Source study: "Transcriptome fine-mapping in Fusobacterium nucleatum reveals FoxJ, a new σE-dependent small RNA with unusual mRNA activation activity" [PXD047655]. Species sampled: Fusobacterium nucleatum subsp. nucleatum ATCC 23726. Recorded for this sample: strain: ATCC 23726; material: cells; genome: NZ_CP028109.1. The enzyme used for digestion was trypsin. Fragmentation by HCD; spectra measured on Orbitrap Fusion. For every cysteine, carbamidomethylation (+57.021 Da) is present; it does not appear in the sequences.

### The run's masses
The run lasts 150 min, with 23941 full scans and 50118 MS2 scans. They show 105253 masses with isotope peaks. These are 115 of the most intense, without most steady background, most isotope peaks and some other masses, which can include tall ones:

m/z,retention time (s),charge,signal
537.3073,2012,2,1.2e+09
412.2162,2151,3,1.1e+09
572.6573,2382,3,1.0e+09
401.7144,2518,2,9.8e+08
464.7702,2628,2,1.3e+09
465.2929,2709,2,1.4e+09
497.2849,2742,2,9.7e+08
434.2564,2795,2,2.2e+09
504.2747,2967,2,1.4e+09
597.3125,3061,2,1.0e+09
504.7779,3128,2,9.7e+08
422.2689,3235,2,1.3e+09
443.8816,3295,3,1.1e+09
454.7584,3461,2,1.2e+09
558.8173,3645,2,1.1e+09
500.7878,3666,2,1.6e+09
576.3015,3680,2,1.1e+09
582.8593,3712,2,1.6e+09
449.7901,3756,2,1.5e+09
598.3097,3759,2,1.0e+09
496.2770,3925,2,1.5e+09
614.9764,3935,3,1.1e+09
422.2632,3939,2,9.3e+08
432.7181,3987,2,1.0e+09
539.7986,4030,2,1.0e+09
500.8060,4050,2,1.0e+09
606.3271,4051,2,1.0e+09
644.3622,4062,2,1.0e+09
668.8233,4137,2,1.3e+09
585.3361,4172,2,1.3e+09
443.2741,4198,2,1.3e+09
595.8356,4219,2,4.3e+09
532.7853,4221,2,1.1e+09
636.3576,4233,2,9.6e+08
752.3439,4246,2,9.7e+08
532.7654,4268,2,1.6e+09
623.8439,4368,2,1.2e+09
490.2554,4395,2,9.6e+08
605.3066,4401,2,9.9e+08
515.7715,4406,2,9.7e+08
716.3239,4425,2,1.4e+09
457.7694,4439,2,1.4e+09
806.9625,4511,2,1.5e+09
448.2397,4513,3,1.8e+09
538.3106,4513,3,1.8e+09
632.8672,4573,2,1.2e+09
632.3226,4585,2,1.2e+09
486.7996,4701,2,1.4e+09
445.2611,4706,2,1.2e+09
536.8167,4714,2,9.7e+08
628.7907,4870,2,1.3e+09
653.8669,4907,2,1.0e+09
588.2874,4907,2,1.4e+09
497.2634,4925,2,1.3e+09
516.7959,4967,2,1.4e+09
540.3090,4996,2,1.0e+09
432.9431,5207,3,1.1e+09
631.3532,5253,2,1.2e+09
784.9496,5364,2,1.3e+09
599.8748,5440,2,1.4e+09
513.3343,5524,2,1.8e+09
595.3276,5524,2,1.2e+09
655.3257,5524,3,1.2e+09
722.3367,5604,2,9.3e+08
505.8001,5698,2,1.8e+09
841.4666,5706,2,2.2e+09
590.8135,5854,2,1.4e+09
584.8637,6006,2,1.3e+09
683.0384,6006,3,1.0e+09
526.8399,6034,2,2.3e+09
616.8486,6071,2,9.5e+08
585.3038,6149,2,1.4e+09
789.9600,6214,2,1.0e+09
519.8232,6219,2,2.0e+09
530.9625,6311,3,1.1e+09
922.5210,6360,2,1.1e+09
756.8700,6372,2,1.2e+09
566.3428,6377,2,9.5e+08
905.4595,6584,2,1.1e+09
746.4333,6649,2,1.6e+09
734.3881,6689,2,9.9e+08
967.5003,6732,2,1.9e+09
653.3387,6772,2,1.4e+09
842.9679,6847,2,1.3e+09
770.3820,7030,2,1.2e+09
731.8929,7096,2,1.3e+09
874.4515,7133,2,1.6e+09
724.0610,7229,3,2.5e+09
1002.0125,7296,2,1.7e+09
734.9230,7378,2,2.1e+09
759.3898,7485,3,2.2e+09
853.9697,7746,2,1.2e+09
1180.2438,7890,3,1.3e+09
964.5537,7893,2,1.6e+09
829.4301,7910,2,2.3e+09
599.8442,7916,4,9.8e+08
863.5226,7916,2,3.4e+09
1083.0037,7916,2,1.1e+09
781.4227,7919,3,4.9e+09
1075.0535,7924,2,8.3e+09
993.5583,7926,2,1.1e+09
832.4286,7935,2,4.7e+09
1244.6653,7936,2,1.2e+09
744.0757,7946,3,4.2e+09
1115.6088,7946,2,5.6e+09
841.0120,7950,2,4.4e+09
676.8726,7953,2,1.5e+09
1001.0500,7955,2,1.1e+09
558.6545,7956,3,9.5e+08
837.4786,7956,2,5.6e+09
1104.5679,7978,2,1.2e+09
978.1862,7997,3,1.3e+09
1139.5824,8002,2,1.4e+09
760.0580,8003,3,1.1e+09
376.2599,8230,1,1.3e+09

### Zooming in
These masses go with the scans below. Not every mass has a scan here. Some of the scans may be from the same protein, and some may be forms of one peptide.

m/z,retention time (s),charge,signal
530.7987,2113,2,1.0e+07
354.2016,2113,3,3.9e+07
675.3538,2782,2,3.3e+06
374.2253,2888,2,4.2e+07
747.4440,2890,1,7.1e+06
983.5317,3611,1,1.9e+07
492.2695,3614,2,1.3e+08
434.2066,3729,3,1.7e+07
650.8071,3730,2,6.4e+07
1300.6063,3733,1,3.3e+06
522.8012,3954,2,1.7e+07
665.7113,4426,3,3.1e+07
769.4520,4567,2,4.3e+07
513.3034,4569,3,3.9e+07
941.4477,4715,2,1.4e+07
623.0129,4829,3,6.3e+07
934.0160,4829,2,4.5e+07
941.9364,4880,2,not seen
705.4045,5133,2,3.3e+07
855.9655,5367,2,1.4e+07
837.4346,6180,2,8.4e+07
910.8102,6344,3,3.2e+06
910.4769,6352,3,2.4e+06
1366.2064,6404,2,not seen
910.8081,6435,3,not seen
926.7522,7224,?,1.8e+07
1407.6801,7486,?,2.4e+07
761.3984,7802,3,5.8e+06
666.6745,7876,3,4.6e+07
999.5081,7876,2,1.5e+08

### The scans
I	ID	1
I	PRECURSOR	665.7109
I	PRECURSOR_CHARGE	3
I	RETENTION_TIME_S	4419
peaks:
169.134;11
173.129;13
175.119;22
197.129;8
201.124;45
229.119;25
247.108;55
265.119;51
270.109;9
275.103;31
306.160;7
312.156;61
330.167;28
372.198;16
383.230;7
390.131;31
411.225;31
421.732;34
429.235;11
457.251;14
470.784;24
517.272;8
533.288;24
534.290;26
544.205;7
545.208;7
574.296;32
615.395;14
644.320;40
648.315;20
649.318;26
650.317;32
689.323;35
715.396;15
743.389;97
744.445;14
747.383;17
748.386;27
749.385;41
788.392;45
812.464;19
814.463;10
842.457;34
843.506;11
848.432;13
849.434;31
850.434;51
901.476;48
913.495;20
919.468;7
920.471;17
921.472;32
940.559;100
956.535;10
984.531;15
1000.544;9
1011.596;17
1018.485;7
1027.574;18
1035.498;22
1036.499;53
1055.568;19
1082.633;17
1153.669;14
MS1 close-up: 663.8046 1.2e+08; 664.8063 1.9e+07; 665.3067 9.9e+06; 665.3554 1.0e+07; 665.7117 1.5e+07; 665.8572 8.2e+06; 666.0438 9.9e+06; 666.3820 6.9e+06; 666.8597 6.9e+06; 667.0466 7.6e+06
Top hit: RMEVGAVVAAAPVENVVRK [99%]
From: Phosphoribosylformylglycinamidine synthase (purL, D5RA32)
Fragment annotation:
y8 940.559
b7 743.389
b6 644.320
b8²⁺ 421.732
b8 842.457
y8²⁺ 470.784
b9 913.495
b11 1055.568
a11 1027.574
y9 1011.596
y10 1082.633
b7²⁺ 372.198
b10 984.531
a7 715.396
y6 744.445
y11 1153.669
y5 615.395
b9²⁺ 457.251
y7 843.506
a10 956.535
a8 814.463

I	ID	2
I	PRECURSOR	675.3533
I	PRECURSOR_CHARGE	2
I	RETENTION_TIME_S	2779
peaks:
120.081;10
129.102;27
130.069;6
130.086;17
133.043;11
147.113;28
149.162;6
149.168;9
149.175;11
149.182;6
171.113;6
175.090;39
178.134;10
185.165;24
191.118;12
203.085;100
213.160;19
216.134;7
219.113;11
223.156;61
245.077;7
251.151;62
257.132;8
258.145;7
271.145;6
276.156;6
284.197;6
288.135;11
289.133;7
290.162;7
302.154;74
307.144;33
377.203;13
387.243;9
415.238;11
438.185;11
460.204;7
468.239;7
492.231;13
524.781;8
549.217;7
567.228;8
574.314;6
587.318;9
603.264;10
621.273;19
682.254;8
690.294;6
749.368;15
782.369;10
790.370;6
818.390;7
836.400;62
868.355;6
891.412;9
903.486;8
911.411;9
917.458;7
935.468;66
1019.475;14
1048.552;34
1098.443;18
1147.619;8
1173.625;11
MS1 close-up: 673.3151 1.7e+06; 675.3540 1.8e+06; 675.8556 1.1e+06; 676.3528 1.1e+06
Top hit: MAVIVSKEDTEK [99%]
From: Phosphoribosylformylglycinamidine synthase (purL, D5RA32)
Fragment annotation:
b2 203.085
b3 302.154
y8 935.468
y7 836.400
a2 175.090
y9 1048.552
y1 147.113
y1-H2O 129.102
internal-VI-CO 185.165
internal-VI 213.160
y5 621.273
y1-NH3 130.086
y6 749.368
y4 492.231
y3 377.203
b4 415.238
y5-H2O 603.264
a4 387.243
y10 1147.619
y9²⁺ 524.781
internal-SKED 460.204
internal-ED 245.077
y2-H2O 258.145
internal-SK 216.134
y7-H2O 818.390
y8-H2O 917.458
y8²⁺ 468.239
internal-AV 171.113
y10²⁺ 574.314
internal-AVI 284.197
y2 276.156

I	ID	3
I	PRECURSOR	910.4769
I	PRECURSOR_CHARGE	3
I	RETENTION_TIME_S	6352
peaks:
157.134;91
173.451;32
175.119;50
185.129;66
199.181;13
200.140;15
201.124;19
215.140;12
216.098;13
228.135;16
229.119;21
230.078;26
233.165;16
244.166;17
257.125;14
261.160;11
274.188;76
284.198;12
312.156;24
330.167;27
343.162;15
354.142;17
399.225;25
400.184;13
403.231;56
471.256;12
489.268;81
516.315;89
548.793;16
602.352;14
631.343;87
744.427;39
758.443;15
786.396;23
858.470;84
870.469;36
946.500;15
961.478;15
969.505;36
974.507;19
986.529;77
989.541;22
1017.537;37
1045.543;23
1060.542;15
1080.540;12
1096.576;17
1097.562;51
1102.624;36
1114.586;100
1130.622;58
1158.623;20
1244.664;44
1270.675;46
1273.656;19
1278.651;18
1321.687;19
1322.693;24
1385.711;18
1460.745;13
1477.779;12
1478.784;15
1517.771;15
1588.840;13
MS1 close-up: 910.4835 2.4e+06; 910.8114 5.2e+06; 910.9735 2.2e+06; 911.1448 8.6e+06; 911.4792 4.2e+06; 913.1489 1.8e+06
Top hit: AIVDISRDFLNTNGVQQNIDIEVR [99%]
From: Phosphoribosylformylglycinamidine synthase (purL, D5RA32)
Fragment annotation:
y9 1114.586
a2 157.134
y4 516.315
y5 631.343
y7 858.470
y8 986.529
y2 274.188
b2 185.129
b10 1130.622
y3 403.231
y9-NH3 1097.562
y1 175.119
y11 1270.675
b11 1244.664
y6 744.427
b9 1017.537
b8 870.469
a10 1102.624
y8-NH3 969.505
b4 399.225
a9 989.541
internal-DI 229.119
internal-IS 201.124
y9-H2O 1096.576
internal-LN 228.135
internal-FL-CO 233.165
y9-H2O²⁺ 548.793
internal-LN-CO 200.140
internal-NID 343.162
internal-QQ 257.125
internal-NT 216.098
b3 284.198
internal-FL 261.160

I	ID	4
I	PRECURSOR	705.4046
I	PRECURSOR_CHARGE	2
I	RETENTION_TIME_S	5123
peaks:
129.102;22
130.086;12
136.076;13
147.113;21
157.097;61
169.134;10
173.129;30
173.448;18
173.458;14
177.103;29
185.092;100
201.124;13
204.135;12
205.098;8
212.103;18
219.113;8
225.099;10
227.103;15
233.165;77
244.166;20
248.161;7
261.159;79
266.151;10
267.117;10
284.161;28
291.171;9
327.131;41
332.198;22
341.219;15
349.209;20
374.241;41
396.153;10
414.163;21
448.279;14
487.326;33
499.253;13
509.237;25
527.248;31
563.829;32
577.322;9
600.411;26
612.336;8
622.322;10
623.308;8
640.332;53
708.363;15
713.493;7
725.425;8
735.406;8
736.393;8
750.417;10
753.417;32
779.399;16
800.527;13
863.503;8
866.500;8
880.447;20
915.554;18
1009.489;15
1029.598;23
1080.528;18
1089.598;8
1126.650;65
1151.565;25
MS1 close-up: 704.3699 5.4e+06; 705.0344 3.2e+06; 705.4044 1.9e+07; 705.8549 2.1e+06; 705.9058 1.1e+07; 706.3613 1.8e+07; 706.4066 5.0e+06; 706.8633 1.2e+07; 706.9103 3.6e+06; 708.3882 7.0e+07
Top hit: SPVPNDSIIIIGGK [99%]
From: Phosphoribosylformylglycinamidine synthase (purL, D5RA32)
Fragment annotation:
b2 185.092
y3 261.159
y11 1126.650
a2 157.097
internal-PNDSII 640.332
y4 374.241
internal-PND 327.131
y5 487.326
y11²⁺ 563.829
internal-PNDSI 527.248
internal-SI-CO 173.129
b3 284.161
y6 600.411
y10 1029.598
y1-H2O 129.102
y1 147.113
internal-PNDS 414.163
internal-PN 212.103
y9 915.554
internal-IIGG 341.219
y8 800.527
internal-SI 201.124
y1-NH3 130.086
y2 204.135
b3-H2O 266.151
y7 713.493
Probable co-eluting peptide: LFAAETAMEVTTK [z=2] - y2 248.161, b3 332.198, y3 349.209, y4 448.279, y5 577.322, y6 708.363, y7 779.399, y8 880.447, y9 1009.489, y10 1080.528, y11 1151.565

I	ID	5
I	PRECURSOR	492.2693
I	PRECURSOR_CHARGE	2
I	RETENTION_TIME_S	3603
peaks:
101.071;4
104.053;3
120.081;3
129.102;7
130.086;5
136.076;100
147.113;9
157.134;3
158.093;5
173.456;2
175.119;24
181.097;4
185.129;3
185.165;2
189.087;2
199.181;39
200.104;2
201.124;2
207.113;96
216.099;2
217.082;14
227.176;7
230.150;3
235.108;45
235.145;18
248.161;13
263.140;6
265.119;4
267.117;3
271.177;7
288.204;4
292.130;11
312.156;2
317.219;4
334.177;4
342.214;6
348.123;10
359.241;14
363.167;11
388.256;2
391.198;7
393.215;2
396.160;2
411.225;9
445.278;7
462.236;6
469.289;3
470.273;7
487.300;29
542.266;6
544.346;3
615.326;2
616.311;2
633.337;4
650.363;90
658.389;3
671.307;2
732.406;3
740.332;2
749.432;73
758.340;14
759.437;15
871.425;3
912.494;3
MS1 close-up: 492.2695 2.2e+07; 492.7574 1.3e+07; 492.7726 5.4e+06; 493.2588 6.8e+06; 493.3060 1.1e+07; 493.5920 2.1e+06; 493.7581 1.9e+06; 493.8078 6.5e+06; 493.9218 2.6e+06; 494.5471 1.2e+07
Top hit: AYVYQAIR [99%]
From: Phosphoribosylformylglycinamidine synthase (purL, D5RA32)
Fragment annotation:
imm Y 136.076
a2 207.113
y5 650.363
y6 749.432
b2 235.108
y4 487.300
y1 175.119
internal-YV-CO 235.145
y3 359.241
internal-YQ 292.130
internal-YQA 363.167
y2-NH3 271.177
internal-VYQ 391.198
y4-NH3 470.273
y3-NH3 342.214
internal-YV 263.140
internal-VYQA 462.236
y1-NH3 158.093
y2 288.204
y5-NH3 633.337
b3 334.177
imm Q 101.071
internal-AI-CO 157.134
y4-H2O 469.289
internal-AI 185.129
y6-NH3 732.406
y7 912.494
internal-QA 200.104
Probable co-eluting peptide: LLSEMYTK [z=2] - y1 147.113, b2 227.176, y2 248.161, y3 411.225, y4 542.266, y5 671.307, y6 758.340, y7 871.425

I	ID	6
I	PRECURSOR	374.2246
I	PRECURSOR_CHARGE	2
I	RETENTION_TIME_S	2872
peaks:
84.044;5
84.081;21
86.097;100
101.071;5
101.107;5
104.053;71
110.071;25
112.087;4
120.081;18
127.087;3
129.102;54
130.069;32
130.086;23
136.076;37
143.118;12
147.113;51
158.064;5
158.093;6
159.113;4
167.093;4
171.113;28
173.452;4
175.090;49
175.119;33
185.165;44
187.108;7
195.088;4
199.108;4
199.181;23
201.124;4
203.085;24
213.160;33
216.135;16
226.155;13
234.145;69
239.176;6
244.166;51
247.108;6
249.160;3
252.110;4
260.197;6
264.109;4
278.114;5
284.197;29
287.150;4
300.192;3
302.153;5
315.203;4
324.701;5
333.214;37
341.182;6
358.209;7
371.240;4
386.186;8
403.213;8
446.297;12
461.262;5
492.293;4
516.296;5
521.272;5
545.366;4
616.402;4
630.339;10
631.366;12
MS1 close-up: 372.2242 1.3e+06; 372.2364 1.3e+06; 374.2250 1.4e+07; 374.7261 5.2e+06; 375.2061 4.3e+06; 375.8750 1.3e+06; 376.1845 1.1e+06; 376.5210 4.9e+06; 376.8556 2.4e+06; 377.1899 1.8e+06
Compared with scan 2, the neutral mass is about 602.26 Da lighter. The peaks in common include scan 2's b2, b3 and y1. Moved by the same mass: scan 2's y7 to 234.145 (y2 here), y8 to 333.214 (y3 here), y9 to 446.297 (y4 here), y10 to 545.366 (y5 here).
Top hit: MAVIVSK [99%]
From: Phosphoribosylformylglycinamidine synthase (purL, D5RA32)
Fragment annotation:
imm L/I 86.097
imm M 104.053
y2 234.145
y1-H2O 129.102
y1 147.113
a2 175.090
internal-VI-CO 185.165
y3 333.214
internal-VI 213.160
internal-AVI 284.197
internal-AV 171.113
b2 203.085
y1-NH3 130.086
imm K-NH3 84.081
y2-H2O 216.135
y4 446.297
internal-AV-CO 143.118
internal-VS 187.108
b3 302.153
imm K 101.107
y5 545.366
y6 616.402
y3-H2O 315.203
internal-VS-CO 159.113
y6-NH3²⁺ 300.192

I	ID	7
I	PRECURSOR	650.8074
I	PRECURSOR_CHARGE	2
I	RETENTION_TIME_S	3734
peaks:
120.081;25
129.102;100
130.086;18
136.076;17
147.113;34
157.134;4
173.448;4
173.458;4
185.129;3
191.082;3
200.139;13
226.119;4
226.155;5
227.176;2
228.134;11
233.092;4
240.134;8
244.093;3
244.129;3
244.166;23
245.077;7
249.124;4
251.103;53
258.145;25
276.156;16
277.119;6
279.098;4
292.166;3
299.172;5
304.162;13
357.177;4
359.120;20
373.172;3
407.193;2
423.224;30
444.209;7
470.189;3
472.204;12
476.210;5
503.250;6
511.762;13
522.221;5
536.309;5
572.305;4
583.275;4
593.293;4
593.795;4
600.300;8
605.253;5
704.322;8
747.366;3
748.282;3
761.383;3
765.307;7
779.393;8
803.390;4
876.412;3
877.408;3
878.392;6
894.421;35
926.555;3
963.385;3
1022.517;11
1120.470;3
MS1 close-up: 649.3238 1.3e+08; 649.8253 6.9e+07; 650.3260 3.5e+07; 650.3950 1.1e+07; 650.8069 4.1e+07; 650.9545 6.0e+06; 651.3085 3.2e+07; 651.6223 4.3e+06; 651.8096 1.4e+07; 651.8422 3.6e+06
Top hit: DYKDENIFEK [99%]
From: Phosphoribosylformylglycinamidine synthase (purL, D5RA32)
Fragment annotation:
y1-H2O 129.102
a2 251.103
y7 894.421
y1 147.113
y3 423.224
imm F 120.081
y2-H2O 258.145
internal-DEN 359.120
y1-NH3 130.086
imm Y 136.076
y2 276.156
y8²⁺ 511.762
internal-NI-CO 200.139
internal-DENI 472.204
y8 1022.517
internal-NI 228.134
y6 779.393
b6 765.307
internal-DE 245.077
y8-NH3²⁺ 503.250
b7 878.392
internal-FE 277.119
y4 536.309
b4 522.221
y9²⁺ 13C 593.795
y9²⁺ 593.293
internal-FE-CO 249.124
internal-ENI 357.177
b2 279.098
internal-YK 292.166
internal-EN 244.093
internal-KD 244.129
y7-H2O 876.412
b6-NH3 748.282
internal-KDE 373.172
y6-H2O 761.383
b3 407.193
Probable co-eluting peptide: SSDCRDLENAVVEGDER [z=3] - y2 304.162, y4 476.210, y5 605.253, y6 704.322, y7 803.390, b8 963.385

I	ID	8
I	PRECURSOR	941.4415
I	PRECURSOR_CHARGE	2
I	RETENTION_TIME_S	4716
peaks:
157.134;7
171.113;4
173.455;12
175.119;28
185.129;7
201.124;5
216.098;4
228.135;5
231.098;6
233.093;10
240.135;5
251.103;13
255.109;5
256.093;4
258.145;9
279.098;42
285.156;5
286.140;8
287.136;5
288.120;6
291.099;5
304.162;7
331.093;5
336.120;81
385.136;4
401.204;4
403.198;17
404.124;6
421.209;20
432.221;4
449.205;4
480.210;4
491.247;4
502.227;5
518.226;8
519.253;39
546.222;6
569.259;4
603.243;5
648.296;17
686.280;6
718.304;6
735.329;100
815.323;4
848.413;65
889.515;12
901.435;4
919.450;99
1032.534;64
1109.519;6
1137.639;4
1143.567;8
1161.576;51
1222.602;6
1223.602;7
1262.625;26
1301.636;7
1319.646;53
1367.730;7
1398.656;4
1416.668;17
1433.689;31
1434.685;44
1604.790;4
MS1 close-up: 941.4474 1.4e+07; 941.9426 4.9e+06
Top hit: YDGLNGTELAISESQER [99%]
From: Phosphoribosylformylglycinamidine synthase (purL, D5RA32)
Fragment annotation:
y6 735.329
y8 919.450
b3 336.120
y7 848.413
y9 1032.534
y12 1319.646
y10 1161.576
y13 13C 1434.685
b2 279.098
y4 519.253
y13 1433.689
y1 175.119
y11 1262.625
a4 421.209
y5 648.296
y13-NH3 1416.668
a2 251.103
y10-H2O 1143.567
internal-DGL 286.140
internal-LA-CO 157.134
y12-H2O 1301.636
y2 304.162
internal-LA 185.129
b5-NH3 546.222
internal-TE 231.098
internal-GTE 288.120
y6-NH3 718.304
internal-IS 201.124
y4-NH3 502.227
internal-LN 228.135
b6-NH3 603.243
internal-GLN 285.156
y2-NH3 287.136
internal-SQ 216.098
internal-GL 171.113
y3 432.221
y8-H2O 901.435
internal-GTEL 401.204
b4 449.205

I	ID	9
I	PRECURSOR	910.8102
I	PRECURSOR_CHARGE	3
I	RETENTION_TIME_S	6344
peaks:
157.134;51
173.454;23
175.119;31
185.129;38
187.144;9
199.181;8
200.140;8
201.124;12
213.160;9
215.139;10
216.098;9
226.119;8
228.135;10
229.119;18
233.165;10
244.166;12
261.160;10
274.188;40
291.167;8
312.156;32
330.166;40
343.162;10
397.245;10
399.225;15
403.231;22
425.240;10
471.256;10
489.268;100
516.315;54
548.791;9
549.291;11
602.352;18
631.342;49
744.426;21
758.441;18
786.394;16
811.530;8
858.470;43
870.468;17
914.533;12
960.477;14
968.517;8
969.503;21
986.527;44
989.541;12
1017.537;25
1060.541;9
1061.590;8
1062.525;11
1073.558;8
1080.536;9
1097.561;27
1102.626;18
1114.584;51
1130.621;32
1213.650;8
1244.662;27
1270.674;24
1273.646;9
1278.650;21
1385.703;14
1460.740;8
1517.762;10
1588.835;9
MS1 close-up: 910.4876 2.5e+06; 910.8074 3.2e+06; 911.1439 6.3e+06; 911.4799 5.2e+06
Relative to scan 3, this peptide measures about 1.00 Da heavier. Shared peaks include scan 3's y3, y4, y5, y6, y7, y8, y9 and y11.
Top hit: AIVDISRDFLNTN(+0.98)GVQQNIDIEVR [99%]
From: Phosphoribosylformylglycinamidine synthase (purL, D5RA32)
Fragment annotation:
y4 516.315
a2 157.134
y9 1114.584
y5 631.342
y8 986.527
y7 858.470
y2 274.188
b2 185.129
b10 1130.621
y1 175.119
y9-NH3 1097.561
b11 1244.662
b9 1017.537
y11 1270.674
y3 403.231
b23²⁺ 1278.650
y6 744.426
y8-NH3 969.503
a10 1102.626
internal-DI 229.119
b8 870.468
b4 399.225
y12 1385.703
a9 989.541
internal-IS 201.124
y9-H2O²⁺ 13C 549.291
internal-FL 261.160
internal-FL-CO 233.165
internal-NID 343.162
internal-LN 228.135
b14 1517.762
y22²⁺ 1273.646
y9-H2O²⁺ 548.791
internal-IV 213.160
internal-NT 216.098
b13 1460.740
y10 1213.650
y8-H2O 968.517
internal-LN-CO 200.140

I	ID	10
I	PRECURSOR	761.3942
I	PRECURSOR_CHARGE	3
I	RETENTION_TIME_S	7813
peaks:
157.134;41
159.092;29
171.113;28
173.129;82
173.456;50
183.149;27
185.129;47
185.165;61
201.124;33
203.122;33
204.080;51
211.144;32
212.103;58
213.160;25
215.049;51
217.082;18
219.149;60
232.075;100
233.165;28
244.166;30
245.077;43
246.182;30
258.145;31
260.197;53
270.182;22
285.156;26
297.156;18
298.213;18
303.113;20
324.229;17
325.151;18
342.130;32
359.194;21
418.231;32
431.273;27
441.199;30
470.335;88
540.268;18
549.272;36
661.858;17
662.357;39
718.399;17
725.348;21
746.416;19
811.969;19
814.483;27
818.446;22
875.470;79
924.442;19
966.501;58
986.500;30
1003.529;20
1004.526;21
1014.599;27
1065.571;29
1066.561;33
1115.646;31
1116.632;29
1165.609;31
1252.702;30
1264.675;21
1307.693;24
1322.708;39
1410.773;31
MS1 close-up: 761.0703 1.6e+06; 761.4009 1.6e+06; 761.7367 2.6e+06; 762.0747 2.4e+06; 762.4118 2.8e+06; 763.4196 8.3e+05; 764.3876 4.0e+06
Top hit: FVDEENLLGTVVGYVTDK(+14.02)NR [40%]
From: Phosphoribosylformylglycinamidine synthase (purL, D5RA32), if the peptide is right
Fragment annotation:
a2 219.149
y8 966.501
y12 1322.708
y9 1065.571
y3 431.273
y6 746.416
y12²⁺ 661.858
y13²⁺ 718.399

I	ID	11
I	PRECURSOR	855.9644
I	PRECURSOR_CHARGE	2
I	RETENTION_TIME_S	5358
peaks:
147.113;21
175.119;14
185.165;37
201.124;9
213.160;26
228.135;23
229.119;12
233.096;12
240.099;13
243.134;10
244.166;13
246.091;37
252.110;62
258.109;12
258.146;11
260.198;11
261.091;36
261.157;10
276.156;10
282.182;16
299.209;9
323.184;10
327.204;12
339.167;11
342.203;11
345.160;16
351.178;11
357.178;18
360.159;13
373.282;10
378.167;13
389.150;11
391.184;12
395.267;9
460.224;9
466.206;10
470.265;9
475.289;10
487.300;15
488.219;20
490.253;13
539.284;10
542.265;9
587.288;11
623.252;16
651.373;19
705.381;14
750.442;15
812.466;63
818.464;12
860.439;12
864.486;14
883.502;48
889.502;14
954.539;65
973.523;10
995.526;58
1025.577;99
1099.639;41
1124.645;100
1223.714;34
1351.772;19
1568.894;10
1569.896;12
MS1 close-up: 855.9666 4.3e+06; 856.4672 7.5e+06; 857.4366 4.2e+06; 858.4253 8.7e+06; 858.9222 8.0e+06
Top hit: MEVGAVVAAAPVENVVR [99%]
From: Phosphoribosylformylglycinamidine synthase (purL, D5RA32)
Fragment annotation:
y11 1124.645
y10 1025.577
y9 954.539
y7 812.466
y8 883.502
b2 261.091
y12 1223.714
internal-VGA 228.135
b5 488.219
y14 1351.772
internal-EVGA 357.178
y4 487.300
y1 175.119
b3 360.159
internal-VGAV 327.204
a2 233.096
internal-EV 229.119
b6 587.288
internal-PVENV 539.284
a5 460.224
internal-EV-CO 201.124

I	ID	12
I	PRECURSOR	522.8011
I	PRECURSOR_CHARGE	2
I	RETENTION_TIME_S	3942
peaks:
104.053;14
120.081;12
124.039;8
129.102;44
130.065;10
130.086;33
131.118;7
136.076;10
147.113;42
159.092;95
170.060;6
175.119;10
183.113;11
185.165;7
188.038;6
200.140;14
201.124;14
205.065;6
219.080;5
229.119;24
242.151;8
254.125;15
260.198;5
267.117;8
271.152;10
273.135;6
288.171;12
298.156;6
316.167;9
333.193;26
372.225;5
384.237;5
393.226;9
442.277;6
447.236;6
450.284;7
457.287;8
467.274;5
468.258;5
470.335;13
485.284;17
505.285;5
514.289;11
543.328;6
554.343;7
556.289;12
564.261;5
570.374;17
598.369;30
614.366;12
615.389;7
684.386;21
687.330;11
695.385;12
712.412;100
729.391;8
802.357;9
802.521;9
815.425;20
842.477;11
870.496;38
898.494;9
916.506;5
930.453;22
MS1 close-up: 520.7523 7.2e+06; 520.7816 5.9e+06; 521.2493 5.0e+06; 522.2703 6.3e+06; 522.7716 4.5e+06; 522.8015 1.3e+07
Top hit: NRLTLNWK [99%]
From: Phosphoribosylformylglycinamidine synthase (purL, D5RA32)
Fragment annotation:
b6 712.412
imm W 159.092
y1-H2O 129.102
y1 147.113
a7 870.496
y1-NH3 130.086
b5 598.369
y2 333.193
a5 570.374
b4 485.284
b2-NH3 254.125
b6-NH3 695.385
precursor-NH3²⁺ 514.289
b2 271.152
y2-NH3 316.167
b7 898.494
a4 457.287
y3 447.236
b4-NH3 468.258
b4-H2O 467.274
b3 384.237

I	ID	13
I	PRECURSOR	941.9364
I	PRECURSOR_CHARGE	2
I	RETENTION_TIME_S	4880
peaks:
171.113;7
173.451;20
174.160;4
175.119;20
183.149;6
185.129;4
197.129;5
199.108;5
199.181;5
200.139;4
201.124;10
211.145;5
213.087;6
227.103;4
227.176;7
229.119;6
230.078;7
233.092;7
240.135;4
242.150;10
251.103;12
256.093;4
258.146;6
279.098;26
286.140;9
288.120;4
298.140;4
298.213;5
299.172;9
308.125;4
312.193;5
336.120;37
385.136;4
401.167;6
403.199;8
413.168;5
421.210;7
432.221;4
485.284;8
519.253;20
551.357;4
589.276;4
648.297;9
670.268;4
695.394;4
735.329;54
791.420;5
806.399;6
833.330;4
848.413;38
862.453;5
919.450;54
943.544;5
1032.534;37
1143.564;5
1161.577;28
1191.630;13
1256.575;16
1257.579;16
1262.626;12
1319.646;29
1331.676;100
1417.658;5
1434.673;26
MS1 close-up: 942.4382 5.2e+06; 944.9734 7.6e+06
Against scan 8, this peptide measures about 0.99 Da heavier. Recurring here: that scan's y5, y6, y7, y8, y9, y10, y11 and y12. Moved by the same mass: scan 8's y13 to 1434.673.
Top hit: YDGLN(+0.98)GTELAISESQER [99%]
From: Phosphoribosylformylglycinamidine synthase (purL, D5RA32)
Fragment annotation:
y8 919.450
y6 735.329
y7 848.413
b3 336.120
y9 1032.534
y12 1319.646
y10 1161.577
b2 279.098
y13 1434.673
y1 175.119
y4 519.253
y11 1262.626
a2 251.103
internal-IS 201.124
y5 648.297
internal-DGL 286.140
internal-GL 171.113
internal-DGLN(+0.98) 401.167
internal-LN(+0.98) 229.119
internal-LAI 298.213
y10-H2O 1143.564
y13-NH3 1417.658
a3 308.125
b8-H2O 833.330
internal-LA 185.129
y3 432.221
internal-GTE 288.120

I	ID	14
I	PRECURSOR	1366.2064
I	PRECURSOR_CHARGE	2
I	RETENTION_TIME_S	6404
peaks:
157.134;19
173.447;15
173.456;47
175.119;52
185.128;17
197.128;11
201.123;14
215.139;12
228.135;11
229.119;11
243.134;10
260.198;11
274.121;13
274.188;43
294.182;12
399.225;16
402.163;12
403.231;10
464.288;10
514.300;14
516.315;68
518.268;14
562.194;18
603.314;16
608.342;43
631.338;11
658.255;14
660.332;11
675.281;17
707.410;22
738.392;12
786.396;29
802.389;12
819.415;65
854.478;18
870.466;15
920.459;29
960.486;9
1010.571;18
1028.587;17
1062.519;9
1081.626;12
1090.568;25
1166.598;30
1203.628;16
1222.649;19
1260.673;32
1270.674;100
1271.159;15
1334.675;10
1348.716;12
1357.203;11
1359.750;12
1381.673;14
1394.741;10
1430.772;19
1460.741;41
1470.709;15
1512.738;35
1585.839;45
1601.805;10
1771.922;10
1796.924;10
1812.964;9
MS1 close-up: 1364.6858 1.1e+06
Top hit: AIVDISRDFLNTN(+0.98)GVQQNIDIEVR with an M+1 precursor [90%]
From: Phosphoribosylformylglycinamidine synthase (purL, D5RA32)
Fragment annotation:
y11 1270.674
y4 516.315
y1 175.119
y2 274.188
b13 1460.741
y20²⁺ 1166.598
a2 157.134
b2 185.128
b4 399.225
b8 870.466
precursor-NH3²⁺ 1357.203
y5 631.338
y3 403.231

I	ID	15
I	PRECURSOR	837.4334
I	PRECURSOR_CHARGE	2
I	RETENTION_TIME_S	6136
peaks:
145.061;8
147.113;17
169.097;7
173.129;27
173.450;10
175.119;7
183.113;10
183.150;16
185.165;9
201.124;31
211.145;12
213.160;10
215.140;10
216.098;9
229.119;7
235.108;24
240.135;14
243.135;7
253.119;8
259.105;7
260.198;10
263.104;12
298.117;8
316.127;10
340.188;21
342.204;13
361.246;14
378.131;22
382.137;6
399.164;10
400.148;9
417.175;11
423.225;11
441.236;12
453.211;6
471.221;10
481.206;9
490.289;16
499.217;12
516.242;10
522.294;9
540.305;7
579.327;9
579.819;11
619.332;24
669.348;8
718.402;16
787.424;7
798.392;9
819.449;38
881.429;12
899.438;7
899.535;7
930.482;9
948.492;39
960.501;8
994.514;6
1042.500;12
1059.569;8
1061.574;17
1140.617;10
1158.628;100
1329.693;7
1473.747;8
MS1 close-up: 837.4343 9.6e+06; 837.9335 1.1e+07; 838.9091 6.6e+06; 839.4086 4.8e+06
Top hit: VTGSGNPLETVEETLK [99%]
From: Phosphoribosylformylglycinamidine synthase (purL, D5RA32)
Fragment annotation:
y10 1158.628
y8 948.492
y7 819.449
b2 201.124
a2 173.129
y5 619.332
internal-PLE 340.188
y1 147.113
y9 1061.574
internal-PL-CO 183.150
y6 718.402
y4 490.289
y3 361.246
b3-H2O 240.135
internal-PL 211.145
b6-NH3 499.217
internal-PLET 441.236
y10²⁺ 579.819
internal-GSGN 316.127
internal-TL 215.140
y10-H2O 1140.617
b2-H2O 183.113
y2 260.198
b6 516.242
y8-H2O 930.482
y14 1473.747
internal-GS 145.061
internal-PLETVE 669.348
y12 1329.693
internal-VE 229.119
internal-PLETV 540.305
internal-SGN 259.105
internal-LE 243.135

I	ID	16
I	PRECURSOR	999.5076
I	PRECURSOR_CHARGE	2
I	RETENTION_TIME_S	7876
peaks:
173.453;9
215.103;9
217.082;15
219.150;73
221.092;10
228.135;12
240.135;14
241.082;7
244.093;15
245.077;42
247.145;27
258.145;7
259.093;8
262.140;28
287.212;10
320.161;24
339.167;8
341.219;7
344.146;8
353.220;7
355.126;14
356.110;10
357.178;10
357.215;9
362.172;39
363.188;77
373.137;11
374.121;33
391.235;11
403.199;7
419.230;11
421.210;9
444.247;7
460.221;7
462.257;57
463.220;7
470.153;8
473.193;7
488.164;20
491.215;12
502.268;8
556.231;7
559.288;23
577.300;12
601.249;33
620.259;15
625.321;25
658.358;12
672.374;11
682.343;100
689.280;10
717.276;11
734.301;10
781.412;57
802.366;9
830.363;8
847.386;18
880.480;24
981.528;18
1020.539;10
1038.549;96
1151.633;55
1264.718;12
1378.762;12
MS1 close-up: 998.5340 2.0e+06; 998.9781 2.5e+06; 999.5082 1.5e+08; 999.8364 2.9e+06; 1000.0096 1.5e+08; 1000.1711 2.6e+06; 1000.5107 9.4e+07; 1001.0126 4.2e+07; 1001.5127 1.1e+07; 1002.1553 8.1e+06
Top hit: FVDEENLLGTVVGYVTDK [99%]
From: Phosphoribosylformylglycinamidine synthase (purL, D5RA32)
Fragment annotation:
y6 682.343
y10 1038.549
y3 363.188
a2 219.150
y7 781.412
y4 462.257
y11 1151.633
internal-DE 245.077
b3 362.172
internal-DEE 374.121
y2 262.140
b2 247.145
y5 625.321
y8 880.480
internal-VGY 320.161
internal-DEEN 488.164
y9 981.528
b7 847.386
b5 620.259
internal-TD 217.082
internal-EN 244.093
internal-EEN-H2O 355.126
internal-GTV-H2O 240.135
b4 491.215
y12 1264.718
internal-NL 228.135
y13 1378.762
internal-VVGY 419.230
internal-EEN 373.137
b6-NH3 717.276
internal-DEE-H2O 356.110
y10-H2O 1020.539
internal-ENL 357.178
internal-GY 221.092
b6 734.301
internal-GYVT 421.210
internal-GTVV 357.215
internal-VD 215.103
internal-ENL-H2O 339.167
internal-VDE 344.146
internal-EE 259.093
b7-NH3 830.363
y4-H2O 444.247
internal-VDEE 473.193
internal-NLL 341.219
internal-EE-H2O 241.082
a4 463.220
internal-GTV 258.145

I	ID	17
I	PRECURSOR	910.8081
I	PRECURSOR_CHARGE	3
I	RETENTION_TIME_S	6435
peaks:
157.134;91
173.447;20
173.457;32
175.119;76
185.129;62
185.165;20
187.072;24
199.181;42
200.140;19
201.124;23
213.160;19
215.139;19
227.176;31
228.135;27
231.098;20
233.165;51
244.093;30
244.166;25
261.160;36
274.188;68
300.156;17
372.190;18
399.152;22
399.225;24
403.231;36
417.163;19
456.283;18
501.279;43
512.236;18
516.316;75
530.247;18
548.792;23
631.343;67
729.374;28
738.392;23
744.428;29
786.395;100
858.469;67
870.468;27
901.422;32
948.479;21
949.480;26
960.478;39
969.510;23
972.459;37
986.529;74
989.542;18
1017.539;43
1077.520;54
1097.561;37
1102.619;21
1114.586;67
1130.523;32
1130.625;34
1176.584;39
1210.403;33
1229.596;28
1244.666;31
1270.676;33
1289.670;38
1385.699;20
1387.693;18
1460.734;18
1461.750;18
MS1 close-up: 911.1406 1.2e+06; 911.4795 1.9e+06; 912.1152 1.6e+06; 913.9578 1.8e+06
The same precursor as scan 9, but 2 min later. The peaks in common include scan 9's y4, y5, y6, y7, y8, y9, y11 and y12.
Top hit: AIVDISRDFLNTN(+0.98)GVQQNIDIEVR [98%]
From: Phosphoribosylformylglycinamidine synthase (purL, D5RA32)
Fragment annotation:
a2 157.134
y1 175.119
y4 516.316
y8 986.529
y2 274.188
y5 631.343
y9 1114.586
y7 858.469
b2 185.129
internal-FL-CO 233.165
b9 1017.539
y9-NH3 1097.561
y3 403.231
internal-FL 261.160
b10 1130.625
y11 1270.676
b11 1244.666
y6 744.428
b8 870.468
internal-LN 228.135
b4 399.225
y9-H2O²⁺ 548.792
y8-NH3 969.510
internal-IS 201.124
y12 1385.699
internal-IV-CO 185.165
internal-IV 213.160
internal-LN-CO 200.140
b13 13C 1461.750
b13 1460.734
a9 989.542

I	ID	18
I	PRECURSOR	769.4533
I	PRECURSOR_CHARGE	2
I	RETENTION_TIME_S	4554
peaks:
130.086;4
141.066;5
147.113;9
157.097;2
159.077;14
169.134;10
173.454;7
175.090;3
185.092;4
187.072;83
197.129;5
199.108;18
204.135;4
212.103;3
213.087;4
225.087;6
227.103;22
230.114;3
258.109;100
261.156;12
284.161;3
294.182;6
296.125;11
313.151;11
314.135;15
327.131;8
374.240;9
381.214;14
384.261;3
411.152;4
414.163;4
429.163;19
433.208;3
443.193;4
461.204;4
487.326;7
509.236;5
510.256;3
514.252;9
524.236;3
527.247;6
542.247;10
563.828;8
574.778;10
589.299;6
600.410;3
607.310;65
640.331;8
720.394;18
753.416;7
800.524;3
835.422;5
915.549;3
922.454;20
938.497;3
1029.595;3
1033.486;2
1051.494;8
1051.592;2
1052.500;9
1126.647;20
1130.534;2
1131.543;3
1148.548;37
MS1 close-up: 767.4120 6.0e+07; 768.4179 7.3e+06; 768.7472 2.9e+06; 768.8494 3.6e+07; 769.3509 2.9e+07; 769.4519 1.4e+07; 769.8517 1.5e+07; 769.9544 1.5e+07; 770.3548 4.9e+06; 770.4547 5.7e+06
Against scan 4, this peptide measures about 128.10 Da heavier. Recurring here: scan 4's y4, y5, y6, y8, y9, y10, y11 and y11²⁺.
Top hit: KSPVPNDSIIIIGGK [99%]
From: Phosphoribosylformylglycinamidine synthase (purL, D5RA32)
Fragment annotation:
y11 1126.647
b2-NH3 199.108
y3 261.156
y1 147.113
y4 374.240
y11²⁺ 563.828
y5 487.326
y2 204.135
y1-NH3 130.086
y6 600.410
y8 800.524
y9 915.549
b9 938.497
y10 1029.595
Probable co-eluting peptide: GEAMPESDLPESFK [z=2] - b2 187.072, b3 258.109, y2 294.182, y3 381.214, y4 510.256, y5 607.310, y6 720.394, y7 835.422, y8 922.454, y9 1051.494, y10 1148.548

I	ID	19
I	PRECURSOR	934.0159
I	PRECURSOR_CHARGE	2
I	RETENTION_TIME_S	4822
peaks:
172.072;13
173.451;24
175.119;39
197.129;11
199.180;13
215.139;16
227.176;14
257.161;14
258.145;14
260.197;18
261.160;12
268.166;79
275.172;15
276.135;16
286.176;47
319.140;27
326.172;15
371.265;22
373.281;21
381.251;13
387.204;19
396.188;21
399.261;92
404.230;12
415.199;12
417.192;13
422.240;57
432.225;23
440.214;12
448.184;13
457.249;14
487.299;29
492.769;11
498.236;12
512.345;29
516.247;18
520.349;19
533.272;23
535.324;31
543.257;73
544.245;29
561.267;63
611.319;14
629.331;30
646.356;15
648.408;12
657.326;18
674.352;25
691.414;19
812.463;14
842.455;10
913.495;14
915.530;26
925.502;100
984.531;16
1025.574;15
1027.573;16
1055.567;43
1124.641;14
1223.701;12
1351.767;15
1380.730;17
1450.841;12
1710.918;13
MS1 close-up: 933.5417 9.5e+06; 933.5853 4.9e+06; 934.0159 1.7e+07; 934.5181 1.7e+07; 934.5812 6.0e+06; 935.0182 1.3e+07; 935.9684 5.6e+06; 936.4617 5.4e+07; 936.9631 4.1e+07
Relative to scan 1, the neutral mass is about 128.09 Da lighter. The peaks in common include scan 1's b8, b9, b9²⁺, b10 and b11. Shifted by that mass: that scan's y5 to 487.299 (y4 here), y8 to 812.463 (y7 here), y11 to 1025.574 (y10 here).
Top hit: RMEVGAVVAAAPVENVVR [99%]
From: Phosphoribosylformylglycinamidine synthase (purL, D5RA32)
Fragment annotation:
precursor-NH3²⁺ 925.502
internal-APV 268.166
b11 1055.567
y1 175.119
y4 487.299
b14 1380.730
a11 1027.573
b10 984.531
y10 1025.574
y14 1351.767
internal-PVE 326.172
b9²⁺ 457.249
y11 1124.641
y7 812.463
y2-NH3 257.161
b9 913.495
b3 417.192
y17 1710.918
y12 1223.701
y15 1450.841
internal-PVEN 440.214
b10²⁺ 492.769
b8 842.455

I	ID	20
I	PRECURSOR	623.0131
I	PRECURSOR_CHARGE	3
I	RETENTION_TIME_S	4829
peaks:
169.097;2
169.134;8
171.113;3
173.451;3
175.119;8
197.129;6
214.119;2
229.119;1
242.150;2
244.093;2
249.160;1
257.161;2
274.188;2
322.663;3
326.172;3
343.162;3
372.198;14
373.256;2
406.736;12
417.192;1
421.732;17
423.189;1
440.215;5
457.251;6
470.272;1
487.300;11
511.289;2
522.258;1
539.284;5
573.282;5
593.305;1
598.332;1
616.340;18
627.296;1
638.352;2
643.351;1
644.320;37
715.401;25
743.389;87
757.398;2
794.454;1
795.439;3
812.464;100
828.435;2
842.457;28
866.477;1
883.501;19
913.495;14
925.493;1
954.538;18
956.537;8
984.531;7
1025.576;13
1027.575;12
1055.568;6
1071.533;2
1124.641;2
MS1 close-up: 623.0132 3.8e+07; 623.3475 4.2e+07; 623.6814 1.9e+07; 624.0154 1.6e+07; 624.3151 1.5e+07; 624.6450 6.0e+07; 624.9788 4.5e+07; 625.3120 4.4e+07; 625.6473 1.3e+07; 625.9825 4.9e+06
Same neutral mass as scan 19, in a different charge state and at about the same time. The peaks in common include scan 19's b9²⁺, b10, b11, y1, y4, y7, y10 and y11.
Top hit: RMEVGAVVAAAPVENVVR [99%]
From: Phosphoribosylformylglycinamidine synthase (purL, D5RA32)
Fragment annotation:
y7 812.464
b7 743.389
b6 644.320
b8 842.457
y8 883.501
y5 616.340
y9 954.538
b8²⁺ 421.732
b9 913.495
b7²⁺ 372.198
y10 1025.576
a11 1027.575
y7²⁺ 406.736
y4 487.300
internal-PV-CO 169.134
y1 175.119
a10 956.537
b10 984.531
b11 1055.568
b9²⁺ 457.251
internal-PV 197.129
internal-PVENV 539.284
internal-PVEN 440.215
b5 573.282
y7-NH3 795.439
internal-PVE 326.172
internal-AV 171.113
b6²⁺ 322.663
internal-VEN 343.162
y2 274.188
internal-VAA 242.150
y11 1124.641
internal-PVENVV 638.352
internal-NV 214.119
y2-NH3 257.161
internal-AP 169.097
y3 373.256
internal-EN 244.093
y4-NH3 470.272
b6-NH3 627.296
internal-EV 229.119
b3 417.192
y8-NH3 866.477
y7-H2O 794.454
y5-H2O 598.332

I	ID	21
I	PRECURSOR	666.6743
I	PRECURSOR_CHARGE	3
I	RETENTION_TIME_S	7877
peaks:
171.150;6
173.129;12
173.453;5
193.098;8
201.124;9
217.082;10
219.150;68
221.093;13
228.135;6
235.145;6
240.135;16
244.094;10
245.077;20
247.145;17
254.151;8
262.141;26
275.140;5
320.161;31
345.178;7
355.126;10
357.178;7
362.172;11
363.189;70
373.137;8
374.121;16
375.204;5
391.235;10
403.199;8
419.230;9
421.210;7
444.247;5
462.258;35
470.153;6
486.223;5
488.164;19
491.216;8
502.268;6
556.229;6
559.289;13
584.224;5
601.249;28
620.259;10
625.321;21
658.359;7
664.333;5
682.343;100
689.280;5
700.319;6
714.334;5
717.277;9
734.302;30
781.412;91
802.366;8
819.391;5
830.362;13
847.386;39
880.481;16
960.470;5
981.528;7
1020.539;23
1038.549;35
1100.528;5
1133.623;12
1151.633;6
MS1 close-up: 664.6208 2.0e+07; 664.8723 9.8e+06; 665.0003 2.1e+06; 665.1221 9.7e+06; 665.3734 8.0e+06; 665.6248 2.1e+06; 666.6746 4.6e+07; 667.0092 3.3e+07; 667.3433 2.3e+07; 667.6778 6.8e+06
The same neutral mass as scan 16, at another charge and at about the same time. The peaks in common include scan 16's y4, y5, y6, y7, y8, y9, y10 and y11.
Top hit: FVDEENLLGTVVGYVTDK [99%]
From: Phosphoribosylformylglycinamidine synthase (purL, D5RA32)
Fragment annotation:
y6 682.343
y7 781.412
y3 363.189
a2 219.150
b7 847.386
y10 1038.549
y4 462.258
internal-VGY 320.161
b6 734.302
y2 262.141
y10-H2O 1020.539
y5 625.321
internal-DE 245.077
internal-DEEN 488.164
b2 247.145
internal-DEE 374.121
y8 880.481
b7-NH3 830.362
internal-GY 221.093
y11-H2O 1133.623
internal-TV-CO 173.129
b3 362.172
internal-EN 244.094
internal-TD 217.082
b5 620.259
internal-EEN-H2O 355.126
internal-VVGY 419.230
internal-TV 201.124
b6-NH3 717.277
internal-GY-CO 193.098
b4 491.216
internal-EEN 373.137
internal-GYVT 421.210
y9 981.528
y3-H2O 345.178
internal-ENL 357.178
y11 1151.633
internal-NL 228.135
a7 819.391
internal-EENL 486.223
y4-H2O 444.247
b8 960.470
b10-H2O 1100.528
y6-H2O 664.333

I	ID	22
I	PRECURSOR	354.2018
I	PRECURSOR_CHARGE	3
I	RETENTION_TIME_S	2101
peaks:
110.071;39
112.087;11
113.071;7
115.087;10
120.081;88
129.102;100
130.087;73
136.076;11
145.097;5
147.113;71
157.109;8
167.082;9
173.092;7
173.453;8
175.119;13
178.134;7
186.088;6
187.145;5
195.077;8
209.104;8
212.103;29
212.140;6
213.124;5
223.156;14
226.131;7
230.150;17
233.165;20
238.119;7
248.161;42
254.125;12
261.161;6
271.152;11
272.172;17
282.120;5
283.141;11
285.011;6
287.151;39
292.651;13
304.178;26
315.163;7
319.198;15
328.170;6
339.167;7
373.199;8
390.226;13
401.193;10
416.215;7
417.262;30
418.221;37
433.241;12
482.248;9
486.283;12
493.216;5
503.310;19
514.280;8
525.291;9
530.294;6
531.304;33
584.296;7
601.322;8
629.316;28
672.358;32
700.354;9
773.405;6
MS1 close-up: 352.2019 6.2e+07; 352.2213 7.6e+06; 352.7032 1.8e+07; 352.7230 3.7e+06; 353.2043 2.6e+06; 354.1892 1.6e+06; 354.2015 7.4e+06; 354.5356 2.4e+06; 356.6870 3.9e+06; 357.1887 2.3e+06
Top hit: LFRNPNATK [99%]
From: Phosphoribosylformylglycinamidine synthase (purL, D5RA32)
Fragment annotation:
y1-H2O 129.102
imm F 120.081
y1-NH3 130.087
y1 147.113
y2 248.161
internal-FRN 418.221
b4 531.304
b3 417.262
a2 233.165
a4 503.310
y2-H2O 230.150
y3 319.198
y4 433.241
internal-PNA 283.141
imm R-NH3 112.087
internal-RNPN 482.248
b4-NH3 514.280
y4-NH3 416.215
b2 261.161
y5 530.294

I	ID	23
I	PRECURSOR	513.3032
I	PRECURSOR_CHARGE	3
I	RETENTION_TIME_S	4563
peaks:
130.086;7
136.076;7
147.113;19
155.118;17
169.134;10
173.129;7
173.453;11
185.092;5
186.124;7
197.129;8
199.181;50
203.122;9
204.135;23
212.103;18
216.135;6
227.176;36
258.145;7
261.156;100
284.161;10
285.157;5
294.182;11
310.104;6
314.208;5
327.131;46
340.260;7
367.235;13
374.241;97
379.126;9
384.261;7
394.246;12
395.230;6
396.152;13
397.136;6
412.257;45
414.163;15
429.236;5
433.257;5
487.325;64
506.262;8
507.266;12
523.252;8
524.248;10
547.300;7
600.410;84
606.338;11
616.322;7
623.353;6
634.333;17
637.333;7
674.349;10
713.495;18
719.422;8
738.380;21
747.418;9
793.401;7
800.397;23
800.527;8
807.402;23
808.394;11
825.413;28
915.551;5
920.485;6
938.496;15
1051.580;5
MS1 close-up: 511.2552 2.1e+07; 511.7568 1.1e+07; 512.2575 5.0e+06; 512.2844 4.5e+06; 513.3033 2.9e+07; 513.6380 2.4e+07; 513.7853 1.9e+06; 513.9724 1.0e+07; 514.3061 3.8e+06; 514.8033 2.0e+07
The same neutral mass as scan 18, at another charge and at about the same time. Shared peaks include scan 18's y1, y2, y3, y4, y5, y6, y8 and y9.
Top hit: KSPVPNDSIIIIGGK [99%]
From: Phosphoribosylformylglycinamidine synthase (purL, D5RA32)
Fragment annotation:
y3 261.156
y4 374.241
y6 600.410
y5 487.325
internal-II-CO 199.181
internal-PND 327.131
b4 412.257
internal-II 227.176
b8 825.413
y2 204.135
b8-H2O 807.402
b7 738.380
y1 147.113
internal-PN 212.103
y7 713.495
internal-PNDS 414.163
b9 938.496
b4-H2O 394.246
b8-NH3 808.394
internal-PVP 294.182
internal-SPV 284.161
internal-PV-CO 169.134
y8 800.527
internal-PV 197.129
internal-PVPND 523.252
internal-III 340.260
a4 384.261
y1-NH3 130.086
y2-H2O 186.124
b4-NH3 395.230
b6 623.353
b2 216.135
b9-H2O 920.485
internal-SP 185.092
internal-SII 314.208
b10 1051.580
y9 915.551
internal-DSII 429.236

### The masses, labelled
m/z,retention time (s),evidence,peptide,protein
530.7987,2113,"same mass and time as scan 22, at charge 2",LFRNPNATK,purL
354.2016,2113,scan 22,LFRNPNATK,purL
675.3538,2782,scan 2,MAVIVSKEDTEK,purL
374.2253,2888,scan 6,MAVIVSK,purL
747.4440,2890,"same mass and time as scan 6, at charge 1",MAVIVSK,purL
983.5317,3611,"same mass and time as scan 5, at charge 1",AYVYQAIR,purL
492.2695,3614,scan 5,AYVYQAIR,purL
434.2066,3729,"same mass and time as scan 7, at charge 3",DYKDENIFEK,purL
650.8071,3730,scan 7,DYKDENIFEK,purL
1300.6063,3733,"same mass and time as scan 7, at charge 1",DYKDENIFEK,purL
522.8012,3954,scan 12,NRLTLNWK,purL
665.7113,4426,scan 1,RMEVGAVVAAAPVENVVRK,purL
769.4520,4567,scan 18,KSPVPNDSIIIIGGK,purL
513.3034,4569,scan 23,KSPVPNDSIIIIGGK,purL
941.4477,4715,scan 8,YDGLNGTELAISESQER,purL
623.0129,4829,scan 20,RMEVGAVVAAAPVENVVR,purL
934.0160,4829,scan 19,RMEVGAVVAAAPVENVVR,purL
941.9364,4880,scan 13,YDGLN(+0.98)GTELAISESQER,purL
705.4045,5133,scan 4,SPVPNDSIIIIGGK,purL
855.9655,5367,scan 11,MEVGAVVAAAPVENVVR,purL
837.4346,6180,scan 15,VTGSGNPLETVEETLK,purL
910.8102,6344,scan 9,AIVDISRDFLNTN(+0.98)GVQQNIDIEVR,purL
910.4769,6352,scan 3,AIVDISRDFLNTNGVQQNIDIEVR,purL
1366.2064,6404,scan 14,AIVDISRDFLNTN(+0.98)GVQQNIDIEVR with an M+1 precursor,purL
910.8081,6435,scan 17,AIVDISRDFLNTN(+0.98)GVQQNIDIEVR,purL
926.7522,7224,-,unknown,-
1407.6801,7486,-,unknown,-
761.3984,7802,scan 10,FVDEENLLGTVVGYVTDK(+14.02)NR (only a guess),"purL, if the peptide is right"
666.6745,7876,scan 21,FVDEENLLGTVVGYVTDK,purL
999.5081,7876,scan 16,FVDEENLLGTVVGYVTDK,purL

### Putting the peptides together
- Scans 1, 2, 3, 4, 5, 6, 7, 8, 9, 11, 12, 13, 14, 15, 16, 17, 18, 19, 20, 21, 22 and 23: 15 peptides of Phosphoribosylformylglycinamidine synthase (purL, D5RA32). These scans cover residues 358-381, 423-455, 497-505, 540-568, 572-597 and 600-633 of its 1249 residues. Scan 10 may belong here too.